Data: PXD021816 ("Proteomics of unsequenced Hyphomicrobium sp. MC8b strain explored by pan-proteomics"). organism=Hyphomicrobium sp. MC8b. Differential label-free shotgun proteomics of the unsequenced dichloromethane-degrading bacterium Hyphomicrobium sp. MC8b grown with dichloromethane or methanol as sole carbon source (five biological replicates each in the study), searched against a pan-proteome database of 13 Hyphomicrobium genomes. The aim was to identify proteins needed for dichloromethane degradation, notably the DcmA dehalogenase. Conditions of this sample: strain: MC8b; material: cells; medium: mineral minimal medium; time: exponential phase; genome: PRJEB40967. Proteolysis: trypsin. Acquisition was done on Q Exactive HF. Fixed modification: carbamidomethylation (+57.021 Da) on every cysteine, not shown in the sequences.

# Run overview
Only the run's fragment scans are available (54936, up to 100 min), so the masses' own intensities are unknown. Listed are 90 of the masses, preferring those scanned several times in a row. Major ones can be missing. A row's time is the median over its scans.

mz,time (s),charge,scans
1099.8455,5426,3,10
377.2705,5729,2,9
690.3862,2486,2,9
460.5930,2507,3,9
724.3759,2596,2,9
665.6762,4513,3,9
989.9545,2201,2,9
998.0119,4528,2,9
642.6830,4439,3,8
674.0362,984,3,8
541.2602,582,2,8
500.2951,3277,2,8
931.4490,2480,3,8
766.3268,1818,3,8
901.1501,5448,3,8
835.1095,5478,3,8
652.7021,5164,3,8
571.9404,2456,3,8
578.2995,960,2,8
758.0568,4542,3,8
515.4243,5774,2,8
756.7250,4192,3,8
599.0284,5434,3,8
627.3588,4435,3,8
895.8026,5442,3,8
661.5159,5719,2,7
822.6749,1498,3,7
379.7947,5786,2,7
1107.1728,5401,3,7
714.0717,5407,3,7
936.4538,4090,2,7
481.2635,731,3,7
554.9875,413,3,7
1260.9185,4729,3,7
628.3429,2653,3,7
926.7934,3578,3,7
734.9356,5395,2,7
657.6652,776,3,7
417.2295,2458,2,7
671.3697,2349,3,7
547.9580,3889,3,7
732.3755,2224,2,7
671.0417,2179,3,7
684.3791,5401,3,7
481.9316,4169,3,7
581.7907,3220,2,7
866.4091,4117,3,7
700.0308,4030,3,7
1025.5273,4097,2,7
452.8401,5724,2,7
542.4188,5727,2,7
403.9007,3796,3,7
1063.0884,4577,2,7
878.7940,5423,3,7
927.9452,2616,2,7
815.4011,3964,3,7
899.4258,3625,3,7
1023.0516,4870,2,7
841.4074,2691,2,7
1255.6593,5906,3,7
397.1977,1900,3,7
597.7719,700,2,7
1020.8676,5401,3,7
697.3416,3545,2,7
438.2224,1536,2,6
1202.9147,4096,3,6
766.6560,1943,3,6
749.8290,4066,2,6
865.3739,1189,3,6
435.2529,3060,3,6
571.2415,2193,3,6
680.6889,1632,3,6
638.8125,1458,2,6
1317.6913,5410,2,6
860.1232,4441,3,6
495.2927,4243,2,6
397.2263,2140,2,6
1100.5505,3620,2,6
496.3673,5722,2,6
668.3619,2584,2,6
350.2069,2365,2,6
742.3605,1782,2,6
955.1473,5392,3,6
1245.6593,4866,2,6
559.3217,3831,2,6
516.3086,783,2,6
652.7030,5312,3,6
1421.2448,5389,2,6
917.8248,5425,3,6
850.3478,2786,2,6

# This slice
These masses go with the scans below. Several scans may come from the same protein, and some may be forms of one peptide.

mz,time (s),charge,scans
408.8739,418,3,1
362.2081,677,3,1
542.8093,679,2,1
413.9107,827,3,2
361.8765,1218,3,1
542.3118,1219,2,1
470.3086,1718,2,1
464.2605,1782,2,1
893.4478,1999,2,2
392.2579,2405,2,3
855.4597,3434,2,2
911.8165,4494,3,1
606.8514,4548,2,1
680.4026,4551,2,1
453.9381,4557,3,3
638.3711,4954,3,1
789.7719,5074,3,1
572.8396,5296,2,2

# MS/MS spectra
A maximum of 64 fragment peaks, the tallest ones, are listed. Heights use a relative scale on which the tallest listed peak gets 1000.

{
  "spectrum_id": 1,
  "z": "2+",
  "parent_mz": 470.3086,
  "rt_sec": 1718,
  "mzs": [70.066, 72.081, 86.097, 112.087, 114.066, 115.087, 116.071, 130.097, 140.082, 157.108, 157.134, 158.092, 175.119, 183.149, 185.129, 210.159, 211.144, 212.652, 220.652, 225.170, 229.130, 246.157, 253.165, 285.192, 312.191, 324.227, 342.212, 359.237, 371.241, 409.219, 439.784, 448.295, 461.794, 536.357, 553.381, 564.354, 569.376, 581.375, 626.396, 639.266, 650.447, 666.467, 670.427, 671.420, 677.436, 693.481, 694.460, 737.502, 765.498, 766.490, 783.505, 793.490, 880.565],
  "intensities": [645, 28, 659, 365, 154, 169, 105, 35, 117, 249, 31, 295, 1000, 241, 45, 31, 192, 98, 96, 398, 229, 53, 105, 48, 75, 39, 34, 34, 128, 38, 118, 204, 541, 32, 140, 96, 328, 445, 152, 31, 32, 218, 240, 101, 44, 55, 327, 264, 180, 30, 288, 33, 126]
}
Sequence: RITPLLAR (near certain)
Ions assigned:
ion	m/z
y1+	175.119
immonium L/I	86.097
immonium P	70.066
p-NH3++	461.794
b5+	581.375
immonium R-NH3	112.087
y5+	569.376
b6+	694.460
y1-NH3+	158.092
y7+	783.505
a7+	737.502
y1-H2O+	157.108
PL-CO internal	183.149
y6+	670.427
y2-NH3+	229.130
a6+	666.467
PL internal	211.144
b7+	765.498
a5+	553.381
b3+	371.241
b2-NH3+	253.165
b5-NH3+	564.354
ITP internal	312.191
y2+	246.157
y5++	285.192
LA internal	185.129
b6-NH3+	677.436
PLL internal	324.227
y3+	359.237
y3-NH3+	342.212
LA-CO internal	157.134
y7-NH3+	766.490

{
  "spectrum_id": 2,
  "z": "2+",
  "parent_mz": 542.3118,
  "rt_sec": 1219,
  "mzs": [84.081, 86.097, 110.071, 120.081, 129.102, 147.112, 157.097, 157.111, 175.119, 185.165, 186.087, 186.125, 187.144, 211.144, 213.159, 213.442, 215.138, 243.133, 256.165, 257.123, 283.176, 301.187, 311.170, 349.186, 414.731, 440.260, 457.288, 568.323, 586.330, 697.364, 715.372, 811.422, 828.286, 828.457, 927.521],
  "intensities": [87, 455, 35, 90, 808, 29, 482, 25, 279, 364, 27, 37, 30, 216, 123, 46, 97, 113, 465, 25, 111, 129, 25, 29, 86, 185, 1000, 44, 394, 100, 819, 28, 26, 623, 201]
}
Sequence: GVVIEEPGKR (near certain)
Ions assigned:
ion	m/z
y4+	457.288
y6+	715.372
a2+	129.102
y7+	828.457
b2+	157.097
b3+	256.165
immonium L/I	86.097
y5+	586.330
VI-CO internal	185.165
y1+	175.119
y8+	927.521
y4-NH3+	440.260
VI internal	213.159
IE internal	243.133
PGK internal	283.176
y6-H2O+	697.364
IE-CO internal	215.138
immonium K-NH3	84.081
y7++	414.731
y5-H2O+	568.323
GK internal	186.125
y6-H2O++	349.186

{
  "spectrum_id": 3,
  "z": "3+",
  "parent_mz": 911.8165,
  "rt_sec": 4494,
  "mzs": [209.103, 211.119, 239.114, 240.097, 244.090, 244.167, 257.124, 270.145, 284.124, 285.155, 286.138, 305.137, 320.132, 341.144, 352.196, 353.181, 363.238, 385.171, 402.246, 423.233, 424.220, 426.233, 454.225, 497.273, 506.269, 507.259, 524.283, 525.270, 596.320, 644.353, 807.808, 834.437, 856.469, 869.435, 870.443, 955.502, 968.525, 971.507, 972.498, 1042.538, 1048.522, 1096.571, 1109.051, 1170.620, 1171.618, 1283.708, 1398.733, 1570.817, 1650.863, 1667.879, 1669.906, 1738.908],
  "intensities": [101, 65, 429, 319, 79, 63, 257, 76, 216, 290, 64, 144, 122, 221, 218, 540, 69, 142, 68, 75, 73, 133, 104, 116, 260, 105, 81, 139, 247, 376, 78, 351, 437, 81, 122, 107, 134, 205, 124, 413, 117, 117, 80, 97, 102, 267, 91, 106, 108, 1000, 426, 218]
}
Sequence: QQLAAPTDGLAPATDLKADFLGHLNR (very likely)
Ions assigned:
ion	m/z
y15+	1667.879
b3-NH3+	353.181
y7+	856.469
b2-H2O+	239.114
y9+	1042.538
y15++	834.437
b2-NH3+	240.097
y11+	1283.708
b2+	257.124
y5+	596.320
y16+	1738.908
b3-H2O+	352.196
y8+	971.507
APTD internal	385.171
b11-H2O+	1048.522
y15-NH3+	1650.863
y14+	1570.817
y10+ 13C	1171.618
y10+	1170.620
y12+	1398.733
b4-H2O+	423.233
b4-NH3+	424.220
y3+	402.246
DGL internal	286.138

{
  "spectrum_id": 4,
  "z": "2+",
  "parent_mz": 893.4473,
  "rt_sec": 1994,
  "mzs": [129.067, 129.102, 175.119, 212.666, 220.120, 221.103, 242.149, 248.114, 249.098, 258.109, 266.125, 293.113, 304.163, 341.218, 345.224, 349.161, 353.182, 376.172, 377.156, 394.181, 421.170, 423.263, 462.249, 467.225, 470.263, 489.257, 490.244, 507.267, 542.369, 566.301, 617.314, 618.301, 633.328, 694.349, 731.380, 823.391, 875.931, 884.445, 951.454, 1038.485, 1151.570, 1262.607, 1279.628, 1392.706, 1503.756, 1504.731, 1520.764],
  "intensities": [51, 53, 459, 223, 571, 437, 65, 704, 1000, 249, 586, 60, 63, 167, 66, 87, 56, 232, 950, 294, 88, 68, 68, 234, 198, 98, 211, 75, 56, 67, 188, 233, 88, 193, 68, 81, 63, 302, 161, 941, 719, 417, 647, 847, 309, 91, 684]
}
Sequence: none found

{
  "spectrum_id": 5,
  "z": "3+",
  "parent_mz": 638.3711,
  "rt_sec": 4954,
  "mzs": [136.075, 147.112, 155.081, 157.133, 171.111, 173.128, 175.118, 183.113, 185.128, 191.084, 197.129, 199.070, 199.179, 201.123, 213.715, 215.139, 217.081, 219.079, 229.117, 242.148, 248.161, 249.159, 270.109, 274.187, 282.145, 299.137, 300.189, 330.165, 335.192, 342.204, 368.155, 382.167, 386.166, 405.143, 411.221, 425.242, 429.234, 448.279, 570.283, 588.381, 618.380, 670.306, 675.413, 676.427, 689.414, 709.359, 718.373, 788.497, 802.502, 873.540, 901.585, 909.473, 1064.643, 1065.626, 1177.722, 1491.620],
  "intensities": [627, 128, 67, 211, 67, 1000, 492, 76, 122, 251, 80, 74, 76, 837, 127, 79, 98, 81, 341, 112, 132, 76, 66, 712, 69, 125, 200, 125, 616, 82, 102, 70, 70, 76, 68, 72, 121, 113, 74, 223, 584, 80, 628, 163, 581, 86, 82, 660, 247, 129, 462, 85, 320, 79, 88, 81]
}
Sequence: TVVELPSGGSLALAGLISTK (near certain)
Ions assigned:
ion	m/z
a2+	173.128
b2+	201.123
y3+	335.192
y6+	618.380
y7+	689.414
y8+	802.502
b3+	300.189
y2+	248.161
y9+	873.540
y1+	147.112
PSGG internal	299.137
b4+	429.234
y4+	448.279
LAG internal	242.148
b10-H2O+	909.473
VEL internal	342.204
b2-H2O+	183.113
PSGGS internal	386.166
b4-H2O+	411.221

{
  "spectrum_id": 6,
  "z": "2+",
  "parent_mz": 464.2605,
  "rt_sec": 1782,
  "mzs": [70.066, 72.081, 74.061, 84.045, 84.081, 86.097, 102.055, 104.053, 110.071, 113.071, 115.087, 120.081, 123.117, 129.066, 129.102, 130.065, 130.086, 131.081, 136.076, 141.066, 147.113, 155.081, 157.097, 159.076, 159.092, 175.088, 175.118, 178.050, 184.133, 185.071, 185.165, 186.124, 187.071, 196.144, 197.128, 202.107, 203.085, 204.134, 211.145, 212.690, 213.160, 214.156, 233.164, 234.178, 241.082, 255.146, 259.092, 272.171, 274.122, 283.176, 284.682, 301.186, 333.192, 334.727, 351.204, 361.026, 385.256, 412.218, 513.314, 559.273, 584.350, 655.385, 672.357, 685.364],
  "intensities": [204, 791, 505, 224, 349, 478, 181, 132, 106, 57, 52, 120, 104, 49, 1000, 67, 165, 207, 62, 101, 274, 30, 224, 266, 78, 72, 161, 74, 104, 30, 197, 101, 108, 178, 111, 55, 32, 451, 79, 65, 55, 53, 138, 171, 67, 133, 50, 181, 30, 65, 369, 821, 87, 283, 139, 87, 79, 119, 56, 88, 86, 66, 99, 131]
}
Against scan 2, this peptide measures about 156.10 Da lighter. Recurring here: scan 2's b2+. Moved by the same mass: that scan's y4+ to 301.186 (y3+ here), y6+ to 559.273 (y5+ here), y7+ to 672.357 (y6+ here).
Sequence: GVVIEEPGK (near certain)
Ions assigned:
ion	m/z
a2+	129.102
y3+	301.186
immonium V	72.081
immonium L/I	86.097
y2+	204.134
immonium K-NH3	84.081
y1+	147.113
immonium E-H2O	84.045
b2+	157.097
immonium P	70.066
VI-CO internal	185.165
immonium E	102.055
y1-NH3+	130.086
y4-H2O+	412.218
y2-H2O+	186.124
y6+	672.357
y5+	559.273
EE-H2O internal	241.082
y3-H2O+	283.176
VI internal	213.160
EE internal	259.092
PG internal	155.081

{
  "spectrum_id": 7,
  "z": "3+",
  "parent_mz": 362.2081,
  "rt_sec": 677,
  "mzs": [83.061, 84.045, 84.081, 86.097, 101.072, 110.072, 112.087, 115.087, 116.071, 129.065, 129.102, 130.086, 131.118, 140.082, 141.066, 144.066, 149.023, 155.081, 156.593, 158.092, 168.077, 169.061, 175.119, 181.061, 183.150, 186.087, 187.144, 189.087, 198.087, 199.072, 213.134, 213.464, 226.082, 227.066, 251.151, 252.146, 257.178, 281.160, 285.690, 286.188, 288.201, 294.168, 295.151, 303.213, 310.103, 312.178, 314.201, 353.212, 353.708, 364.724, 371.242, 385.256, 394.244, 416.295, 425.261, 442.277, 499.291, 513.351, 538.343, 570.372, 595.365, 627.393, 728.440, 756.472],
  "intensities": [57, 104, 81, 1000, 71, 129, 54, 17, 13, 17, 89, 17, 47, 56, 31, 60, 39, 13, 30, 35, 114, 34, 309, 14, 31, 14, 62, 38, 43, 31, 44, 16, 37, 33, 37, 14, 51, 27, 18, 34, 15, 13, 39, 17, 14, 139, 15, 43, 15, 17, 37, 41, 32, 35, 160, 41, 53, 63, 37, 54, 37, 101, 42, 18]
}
Sequence: IQDTGGPIRK (near certain)
Ions assigned:
ion	m/z
immonium L/I	86.097
immonium Q-NH3	84.045
y6+	627.393
y1-H2O+	129.102
immonium K-NH3	84.081
immonium Q	101.072
y4+	513.351
y5+	570.372
immonium R-NH3	112.087
y4++	257.178
y7+	728.440
y3+	416.295
y2-NH3+	286.188
y5++	285.690
y2+	303.213
y7++	364.724
y1-NH3+	130.086
y6++	314.201

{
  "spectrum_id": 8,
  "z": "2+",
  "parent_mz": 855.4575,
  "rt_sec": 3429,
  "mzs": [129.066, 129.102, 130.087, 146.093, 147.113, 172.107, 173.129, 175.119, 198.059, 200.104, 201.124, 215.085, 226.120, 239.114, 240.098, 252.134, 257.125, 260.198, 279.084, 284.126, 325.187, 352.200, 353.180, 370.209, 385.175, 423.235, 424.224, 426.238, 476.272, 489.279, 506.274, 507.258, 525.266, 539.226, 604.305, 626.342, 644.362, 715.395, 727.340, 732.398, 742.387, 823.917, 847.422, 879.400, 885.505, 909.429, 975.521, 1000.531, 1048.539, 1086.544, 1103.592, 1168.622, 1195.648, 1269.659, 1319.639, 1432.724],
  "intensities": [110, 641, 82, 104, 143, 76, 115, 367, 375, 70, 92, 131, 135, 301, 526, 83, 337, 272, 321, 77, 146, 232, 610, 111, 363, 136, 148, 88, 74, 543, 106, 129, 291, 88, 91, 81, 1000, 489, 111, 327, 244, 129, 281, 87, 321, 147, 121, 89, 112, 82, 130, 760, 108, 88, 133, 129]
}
Relative to scan 3, the neutral mass is about 1023.53 Da lighter. Recurring here: scan 3's b2+. Shifted by that mass: that scan's y15+ to 644.362 (y6+ here), y16+ to 715.395 (y7+ here).
Sequence: QQLAAPTDGLAPATDLK (near certain)
Ions assigned:
ion	m/z
y6+	644.362
y1-H2O+	129.102
b3-NH3+	353.180
b2-NH3+	240.098
y7+	715.395
APTD internal	385.175
b2+	257.125
y9+	885.505
b2-H2O+	239.114
y2+	260.198
b3-H2O+	352.200
b4-NH3+	424.224
y1+	147.113
b4-H2O+	423.235
b11-H2O+	1048.539
b3+	370.209
y10+	1000.531
y13+	1269.659
y1-NH3+	130.087
y4+	476.272

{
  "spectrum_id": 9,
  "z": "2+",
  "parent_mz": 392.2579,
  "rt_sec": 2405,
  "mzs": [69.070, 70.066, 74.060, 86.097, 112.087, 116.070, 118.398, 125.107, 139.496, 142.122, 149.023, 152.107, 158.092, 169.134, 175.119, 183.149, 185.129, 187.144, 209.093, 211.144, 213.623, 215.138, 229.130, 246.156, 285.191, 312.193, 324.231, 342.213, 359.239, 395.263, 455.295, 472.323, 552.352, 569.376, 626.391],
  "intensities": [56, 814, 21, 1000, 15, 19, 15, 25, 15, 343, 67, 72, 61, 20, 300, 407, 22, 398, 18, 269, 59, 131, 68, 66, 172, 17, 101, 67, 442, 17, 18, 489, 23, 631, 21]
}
Relative to scan 1, this peptide measures about 156.10 Da lighter. The peaks in common include scan 1's y1+, y2+, y3+, y5+ and y5++. Moved by the same mass: scan 1's b3+ to 215.138 (b2+ here).
Sequence: ITPLLAR (near certain)
Ions assigned:
ion	m/z
immonium L/I	86.097
immonium P	70.066
y5+	569.376
y4+	472.323
y3+	359.239
PL-CO internal	183.149
a2+	187.144
y1+	175.119
PL internal	211.144
y5++	285.191
b2+	215.138
y2-NH3+	229.130
y3-NH3+	342.213
y2+	246.156
y1-NH3+	158.092
y5-NH3+	552.352
LA internal	185.129
immonium T	74.060
y4-NH3+	455.295
PLLA internal	395.263
b3+	312.193
immonium R-NH3	112.087

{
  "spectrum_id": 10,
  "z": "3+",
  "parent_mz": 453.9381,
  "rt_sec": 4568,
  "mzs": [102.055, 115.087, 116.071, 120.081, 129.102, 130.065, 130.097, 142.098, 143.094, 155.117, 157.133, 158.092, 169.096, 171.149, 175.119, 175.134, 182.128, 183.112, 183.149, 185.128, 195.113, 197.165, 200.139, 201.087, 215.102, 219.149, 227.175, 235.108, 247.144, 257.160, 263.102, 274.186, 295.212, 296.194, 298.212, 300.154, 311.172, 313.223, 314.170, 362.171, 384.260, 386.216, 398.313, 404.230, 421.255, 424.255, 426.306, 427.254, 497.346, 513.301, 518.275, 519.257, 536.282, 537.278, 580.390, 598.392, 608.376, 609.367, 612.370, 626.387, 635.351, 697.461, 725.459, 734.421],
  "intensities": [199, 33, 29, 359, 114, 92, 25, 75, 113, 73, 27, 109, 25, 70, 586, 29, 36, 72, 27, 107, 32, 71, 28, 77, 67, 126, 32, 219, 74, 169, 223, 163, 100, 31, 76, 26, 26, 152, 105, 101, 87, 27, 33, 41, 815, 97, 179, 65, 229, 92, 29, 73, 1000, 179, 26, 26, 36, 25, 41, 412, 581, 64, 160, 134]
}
Sequence: KAILAEVVDFVR (near certain)
Ions assigned:
ion	m/z
y4+	536.282
y3+	421.255
y1+	175.119
y5+	635.351
b6+	626.387
immonium F	120.081
b5+	497.346
DF internal	263.102
DF-CO internal	235.108
immonium E	102.055
b4+	426.306
y2-NH3+	257.160
y2+	274.186
b7+	725.459
b3+	313.223
y6+	734.421
FV-CO internal	219.149
y1-NH3+	158.092
AI internal	185.128
LAE internal	314.170
VDF internal	362.171
b3-H2O+	295.212
AE internal	201.087
AIL internal	298.212
FV internal	247.144
y4-NH3+	519.257
b2-NH3+	183.112
VD internal	215.102
ILAE internal	427.254
a7+	697.461
y3-NH3+	404.230
b6-H2O+	608.376
b2-H2O+	182.128
a4+	398.313
IL internal	227.175
b3-NH3+	296.194
y4-H2O+	518.275
b2+	200.139
AI-CO internal	157.133
AEV internal	300.154
a6+	598.392
b6-NH3+	609.367

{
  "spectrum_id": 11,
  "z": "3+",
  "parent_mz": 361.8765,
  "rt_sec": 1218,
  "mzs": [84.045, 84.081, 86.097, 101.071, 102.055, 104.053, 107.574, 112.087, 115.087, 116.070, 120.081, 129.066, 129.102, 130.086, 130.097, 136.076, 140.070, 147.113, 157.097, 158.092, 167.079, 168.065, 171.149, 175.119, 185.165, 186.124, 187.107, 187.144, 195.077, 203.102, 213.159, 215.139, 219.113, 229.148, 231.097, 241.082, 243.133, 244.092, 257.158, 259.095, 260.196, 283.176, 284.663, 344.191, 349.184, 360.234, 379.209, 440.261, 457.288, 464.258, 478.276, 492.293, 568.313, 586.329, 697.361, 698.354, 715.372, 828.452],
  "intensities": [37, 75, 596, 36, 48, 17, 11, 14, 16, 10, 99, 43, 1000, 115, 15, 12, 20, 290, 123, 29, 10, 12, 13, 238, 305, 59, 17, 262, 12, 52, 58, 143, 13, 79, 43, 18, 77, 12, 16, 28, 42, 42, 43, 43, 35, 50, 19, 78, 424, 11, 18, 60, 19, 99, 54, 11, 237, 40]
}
The same neutral mass as scan 2, at another charge and at about the same time. Recurring here: that scan's b2+, y1+, y4+, y5+, y6+ and y7+.
Sequence: GVVIEEPGKR (near certain)
Ions assigned:
ion	m/z
a2+	129.102
immonium L/I	86.097
y4+	457.288
VI-CO internal	185.165
y1+	175.119
y6+	715.372
IE-CO internal	215.139
b2+	157.097
y5+	586.329
y4++	229.148
y4-NH3+	440.261
IE internal	243.133
immonium K-NH3	84.081
GK internal	186.124
VI internal	213.159
y6-H2O+	697.361
y3+	360.234
immonium E	102.055
y5-H2O++	284.663
PGK internal	283.176
y7+	828.452
immonium E-H2O	84.045
y6-H2O++	349.184
y1-NH3+	158.092
y5-H2O+	568.313
immonium R-NH3	112.087

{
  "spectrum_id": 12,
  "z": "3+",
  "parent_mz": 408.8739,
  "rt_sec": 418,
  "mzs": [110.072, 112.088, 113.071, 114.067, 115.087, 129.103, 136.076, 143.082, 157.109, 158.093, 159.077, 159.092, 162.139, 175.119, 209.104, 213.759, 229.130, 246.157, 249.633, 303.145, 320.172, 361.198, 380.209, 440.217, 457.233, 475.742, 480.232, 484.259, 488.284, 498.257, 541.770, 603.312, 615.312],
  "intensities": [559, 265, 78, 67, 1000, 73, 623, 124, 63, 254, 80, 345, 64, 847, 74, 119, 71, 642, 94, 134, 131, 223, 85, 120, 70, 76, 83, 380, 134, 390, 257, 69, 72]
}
Sequence: AADAHRDLEAR (near certain)
Ions assigned:
ion	m/z
a2+	115.087
y1+	175.119
y2+	246.157
immonium H	110.072
y8++	484.259
immonium R-NH3	112.088
y9++	541.770
y1-NH3+	158.093
y4+	488.284
b6-NH3++	303.145
b2+	143.082
y6++	380.209
DAHR internal	480.232
y8-NH3++	475.742
AH internal	209.104
y2-NH3+	229.130
y5+	603.312
y1-H2O+	157.109

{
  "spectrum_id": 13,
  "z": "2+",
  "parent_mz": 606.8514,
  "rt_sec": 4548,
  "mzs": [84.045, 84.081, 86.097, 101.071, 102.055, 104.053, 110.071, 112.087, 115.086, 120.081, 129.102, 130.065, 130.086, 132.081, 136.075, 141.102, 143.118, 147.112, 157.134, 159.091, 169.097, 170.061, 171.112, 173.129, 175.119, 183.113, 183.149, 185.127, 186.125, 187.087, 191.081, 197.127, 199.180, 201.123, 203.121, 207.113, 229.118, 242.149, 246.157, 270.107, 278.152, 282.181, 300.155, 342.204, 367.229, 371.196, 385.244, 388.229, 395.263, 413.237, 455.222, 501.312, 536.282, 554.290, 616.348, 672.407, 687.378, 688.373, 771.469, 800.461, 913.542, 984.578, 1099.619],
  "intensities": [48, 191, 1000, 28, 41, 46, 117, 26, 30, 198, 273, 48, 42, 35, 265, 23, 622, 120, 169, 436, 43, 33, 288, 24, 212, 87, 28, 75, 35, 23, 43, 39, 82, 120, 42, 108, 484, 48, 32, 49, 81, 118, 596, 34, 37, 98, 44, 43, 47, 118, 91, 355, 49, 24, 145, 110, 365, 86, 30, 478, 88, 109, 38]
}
Sequence: LDAIIADIAAAR (near certain)
Ions assigned:
ion	m/z
immonium L/I	86.097
b3+	300.155
b2+	229.118
y8+	800.461
y7+	687.378
y5+	501.312
y1+	175.119
AI-CO internal	157.134
y6+	616.348
a2+	201.123
b4+	413.237
y10+	984.578
y4-NH3+	371.196
y9+	913.542
AI internal	185.127
a4+	385.244
y4+	388.229
y11+	1099.619
y2+	246.157
immonium R-NH3	112.087

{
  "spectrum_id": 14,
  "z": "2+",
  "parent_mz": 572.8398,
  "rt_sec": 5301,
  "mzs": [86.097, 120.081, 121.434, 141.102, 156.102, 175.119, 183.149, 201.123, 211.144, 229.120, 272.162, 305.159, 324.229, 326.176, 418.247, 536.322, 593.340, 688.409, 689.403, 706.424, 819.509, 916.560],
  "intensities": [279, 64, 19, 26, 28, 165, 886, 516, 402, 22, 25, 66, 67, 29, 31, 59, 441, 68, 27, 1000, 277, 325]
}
Sequence: DIPILGTLFR (near certain)
Ions assigned:
ion	m/z
y6+	706.424
IP-CO internal	183.149
a2+	201.123
y5+	593.340
IP internal	211.144
y8+	916.560
immonium L/I	86.097
y7+	819.509
y1+	175.119
y6-H2O+	688.409
IPI internal	324.229
y2-NH3+	305.159
immonium F	120.081
y4+	536.322
y3-NH3+	418.247
b3+	326.176
y6-NH3+	689.403
LGT internal	272.162
b2+	229.120

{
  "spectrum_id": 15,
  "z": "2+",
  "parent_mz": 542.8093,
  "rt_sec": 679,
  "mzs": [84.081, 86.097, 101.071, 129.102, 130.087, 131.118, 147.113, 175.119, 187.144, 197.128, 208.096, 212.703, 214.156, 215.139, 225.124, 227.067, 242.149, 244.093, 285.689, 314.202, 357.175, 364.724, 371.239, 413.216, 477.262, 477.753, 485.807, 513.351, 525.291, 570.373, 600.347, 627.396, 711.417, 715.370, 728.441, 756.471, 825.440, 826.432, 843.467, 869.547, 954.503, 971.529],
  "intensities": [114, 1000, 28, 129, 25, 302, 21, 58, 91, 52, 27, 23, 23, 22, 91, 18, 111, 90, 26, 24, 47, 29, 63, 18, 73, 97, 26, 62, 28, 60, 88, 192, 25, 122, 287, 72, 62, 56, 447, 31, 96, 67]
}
The same neutral mass as scan 7, in a different charge state and at about the same time. The peaks in common include that scan's y4+, y5+, y5++, y6+, y6++, y7+ and y7++.
Sequence: IQDTGGPIRK (near certain)
Ions assigned:
ion	m/z
immonium L/I	86.097
y8+	843.467
y7+	728.441
y6+	627.396
y1-H2O+	129.102
immonium K-NH3	84.081
b2+	242.149
y9-NH3++	477.753
y9-NH3+	954.503
b2-NH3+	225.124
QD internal	244.093
y9-H2O++	477.262
y9+	971.529
y4+	513.351
y5+	570.373
y8-NH3+	826.432
b3+	357.175
y7++	364.724
immonium Q	101.071
y5++	285.689
y1-NH3+	130.087
y7-NH3+	711.417
y6++	314.202
a2+	214.156
y1+	147.113

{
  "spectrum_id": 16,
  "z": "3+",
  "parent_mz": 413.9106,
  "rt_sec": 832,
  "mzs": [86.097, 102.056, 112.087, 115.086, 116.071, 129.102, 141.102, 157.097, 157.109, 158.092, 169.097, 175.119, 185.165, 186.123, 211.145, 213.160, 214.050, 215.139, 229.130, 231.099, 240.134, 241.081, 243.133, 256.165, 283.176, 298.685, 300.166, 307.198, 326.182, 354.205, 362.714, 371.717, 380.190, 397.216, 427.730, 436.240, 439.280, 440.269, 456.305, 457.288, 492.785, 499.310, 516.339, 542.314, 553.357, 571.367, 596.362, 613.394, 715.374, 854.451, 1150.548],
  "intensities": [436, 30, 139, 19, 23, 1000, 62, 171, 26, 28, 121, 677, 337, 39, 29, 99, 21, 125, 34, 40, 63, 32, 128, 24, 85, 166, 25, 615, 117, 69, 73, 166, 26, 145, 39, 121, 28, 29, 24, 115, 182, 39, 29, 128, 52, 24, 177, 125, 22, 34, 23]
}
Compared with scan 2, the neutral mass is about 156.10 Da heavier. Recurring here: that scan's b2+, b3+ and y1+. Shifted by that mass, divided by the ion's charge: scan 2's y4+ to 613.394 (y5+ here), y7++ to 492.785 (y8++ here).
Sequence: GVVIEEPGKRR (near certain)
Ions assigned:
ion	m/z
a2+	129.102
y1+	175.119
y5++	307.198
immonium L/I	86.097
VI-CO internal	185.165
y8++	492.785
y5-NH3+	596.362
b2+	157.097
y6++	371.717
y5-NH3++	298.685
immonium R-NH3	112.087
y9++	542.314
IE internal	243.133
y5+	613.394
IE-CO internal	215.139
y7++	436.240
VI internal	213.160
PGK internal	283.176
y6-H2O++	362.714
GK internal	186.123
y7-NH3++	427.730
y4-NH3+	499.310
y7-NH3+	854.451
immonium E	102.056
y4+	516.339
y1-NH3+	158.092
PGKR internal	439.280
y1-H2O+	157.109
b3+	256.165

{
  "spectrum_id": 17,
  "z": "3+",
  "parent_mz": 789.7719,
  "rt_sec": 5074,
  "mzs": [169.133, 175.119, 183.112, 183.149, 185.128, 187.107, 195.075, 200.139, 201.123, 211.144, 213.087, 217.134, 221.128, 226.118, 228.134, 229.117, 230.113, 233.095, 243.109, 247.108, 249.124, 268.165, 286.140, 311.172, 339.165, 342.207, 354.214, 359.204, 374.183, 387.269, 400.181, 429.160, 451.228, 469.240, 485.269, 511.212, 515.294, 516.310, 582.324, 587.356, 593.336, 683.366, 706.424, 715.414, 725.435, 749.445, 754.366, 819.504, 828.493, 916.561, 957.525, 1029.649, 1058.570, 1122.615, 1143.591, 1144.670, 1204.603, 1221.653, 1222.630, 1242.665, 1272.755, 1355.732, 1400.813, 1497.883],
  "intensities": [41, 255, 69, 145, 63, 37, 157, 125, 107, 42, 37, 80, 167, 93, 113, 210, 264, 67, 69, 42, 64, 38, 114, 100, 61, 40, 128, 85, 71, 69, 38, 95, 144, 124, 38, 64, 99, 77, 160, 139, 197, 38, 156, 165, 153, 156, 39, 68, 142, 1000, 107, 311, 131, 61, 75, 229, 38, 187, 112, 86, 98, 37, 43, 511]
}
Against scan 14, the neutral mass is about 1222.63 Da heavier. Recurring here: scan 14's y1+, y5+, y6+, y7+ and y8+.
Sequence: TQQNIDGLPGAKDIPILGTLFR (near certain)
Ions assigned:
ion	m/z
y8+	916.561
y14+	1497.883
y9+	1029.649
b2+	230.113
y1+	175.119
y10+	1144.670
ID internal	229.117
y5+	593.336
PGAKDI internal	582.324
y6+	706.424
y14++	749.445
LP-CO internal	183.149
PGAK internal	354.214
AK internal	200.139
PGAKD internal	469.240
IDG internal	286.140
NI internal	228.134
ID-CO internal	201.123
y11+	1272.755
PGA internal	226.118
QN internal	243.109
y7+	819.504
y13+	1400.813
LP internal	211.144
GLP internal	268.165
NIDG internal	400.181
b2-NH3+	213.087

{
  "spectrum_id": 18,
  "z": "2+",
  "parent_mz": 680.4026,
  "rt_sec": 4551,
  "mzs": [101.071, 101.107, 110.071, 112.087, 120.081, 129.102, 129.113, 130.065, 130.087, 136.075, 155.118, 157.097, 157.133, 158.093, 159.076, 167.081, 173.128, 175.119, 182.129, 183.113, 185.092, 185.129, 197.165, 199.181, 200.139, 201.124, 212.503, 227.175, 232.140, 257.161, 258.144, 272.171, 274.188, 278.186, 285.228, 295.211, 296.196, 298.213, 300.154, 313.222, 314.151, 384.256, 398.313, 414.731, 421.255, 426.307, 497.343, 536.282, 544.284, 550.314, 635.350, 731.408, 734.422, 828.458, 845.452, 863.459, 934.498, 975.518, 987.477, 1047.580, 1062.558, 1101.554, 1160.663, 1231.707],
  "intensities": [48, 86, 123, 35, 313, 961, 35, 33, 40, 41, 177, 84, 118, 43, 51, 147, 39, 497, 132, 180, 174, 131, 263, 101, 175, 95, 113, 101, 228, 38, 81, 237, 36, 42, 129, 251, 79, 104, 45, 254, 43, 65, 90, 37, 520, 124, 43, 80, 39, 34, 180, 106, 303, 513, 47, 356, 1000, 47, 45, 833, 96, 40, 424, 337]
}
Same neutral mass as scan 10, in a different charge state and at about the same time. The peaks in common include scan 10's b4+, b5+, y1+, y2+, y3+, y4+, y5+ and y6+.
Sequence: KAILAEVVDFVR (near certain)
Ions assigned:
ion	m/z
y8+	934.498
y9+	1047.580
y3+	421.255
y1+	175.119
y10+	1160.663
y7+	863.459
y11+	1231.707
immonium F	120.081
y6+	734.422
b3+	313.222
b3-H2O+	295.211
b2-NH3+	183.113
y5+	635.350
b2+	200.139
b2-H2O+	182.129
AI internal	185.129
a3+	285.228
b4+	426.307
AI-CO internal	157.133
AIL internal	298.213
IL-CO internal	199.181
IL internal	227.175
a4+	398.313
a1+	101.107
y4+	536.282
b3-NH3+	296.196
y7-H2O+	845.452
AEV internal	300.154
y1-NH3+	158.093
b5+	497.343
y2-NH3+	257.161
y2+	274.188
immonium R	129.113
immonium R-NH3	112.087

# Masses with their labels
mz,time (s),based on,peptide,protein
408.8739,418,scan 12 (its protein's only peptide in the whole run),AADAHRDLEAR,NADPH2:quinone reductase (A0A1I7N161) (rests on one peptide)
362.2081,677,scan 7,IQDTGGPIRK,Pilus assembly protein CpaC (A0A1I7MVF4)
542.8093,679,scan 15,IQDTGGPIRK,Pilus assembly protein CpaC (A0A1I7MVF4)
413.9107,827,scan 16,GVVIEEPGKRR,Outer membrane protein OmpA (A0A1I7NQ16)
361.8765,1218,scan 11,GVVIEEPGKR,Outer membrane protein OmpA (A0A1I7NQ16)
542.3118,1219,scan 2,GVVIEEPGKR,Outer membrane protein OmpA (A0A1I7NQ16)
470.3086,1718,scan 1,RITPLLAR,Outer membrane protein OmpA (A0A1I7NQ16)
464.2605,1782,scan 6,GVVIEEPGK,Outer membrane protein OmpA (A0A1I7NQ16)
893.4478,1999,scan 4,unknown,-
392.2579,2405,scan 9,ITPLLAR,Outer membrane protein OmpA (A0A1I7NQ16)
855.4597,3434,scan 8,QQLAAPTDGLAPATDLK,Pilus assembly protein CpaC (A0A1I7MVF4)
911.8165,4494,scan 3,QQLAAPTDGLAPATDLKADFLGHLNR,Pilus assembly protein CpaC (A0A1I7MVF4)
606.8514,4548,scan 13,LDAIIADIAAAR,YfdX protein (A0A1I7N219)
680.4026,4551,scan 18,KAILAEVVDFVR,-
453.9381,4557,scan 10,KAILAEVVDFVR,-
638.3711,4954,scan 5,TVVELPSGGSLALAGLISTK,Pilus assembly protein CpaC (A0A1I7MVF4)
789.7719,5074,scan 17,TQQNIDGLPGAKDIPILGTLFR,Pilus assembly protein CpaC (A0A1I7MVF4)
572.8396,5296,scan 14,DIPILGTLFR,Pilus assembly protein CpaC (A0A1I7MVF4)

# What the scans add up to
- Scans 1, 2, 6, 9, 11 and 16: 5 peptides of Outer membrane protein OmpA (SAMN04488557_2731, A0A1I7NQ16, Hyphomicrobium facile). These scans cover residues 274-284 and 562-569 of its 582 residues.
- Scans 3, 5, 7, 8, 14, 15 and 17: 6 peptides of Pilus assembly protein CpaC (SAMN04488557_0452, A0A1I7MVF4, Hyphomicrobium facile). These scans cover residues 56-65, 425-466 and 492-517 of its 539 residues.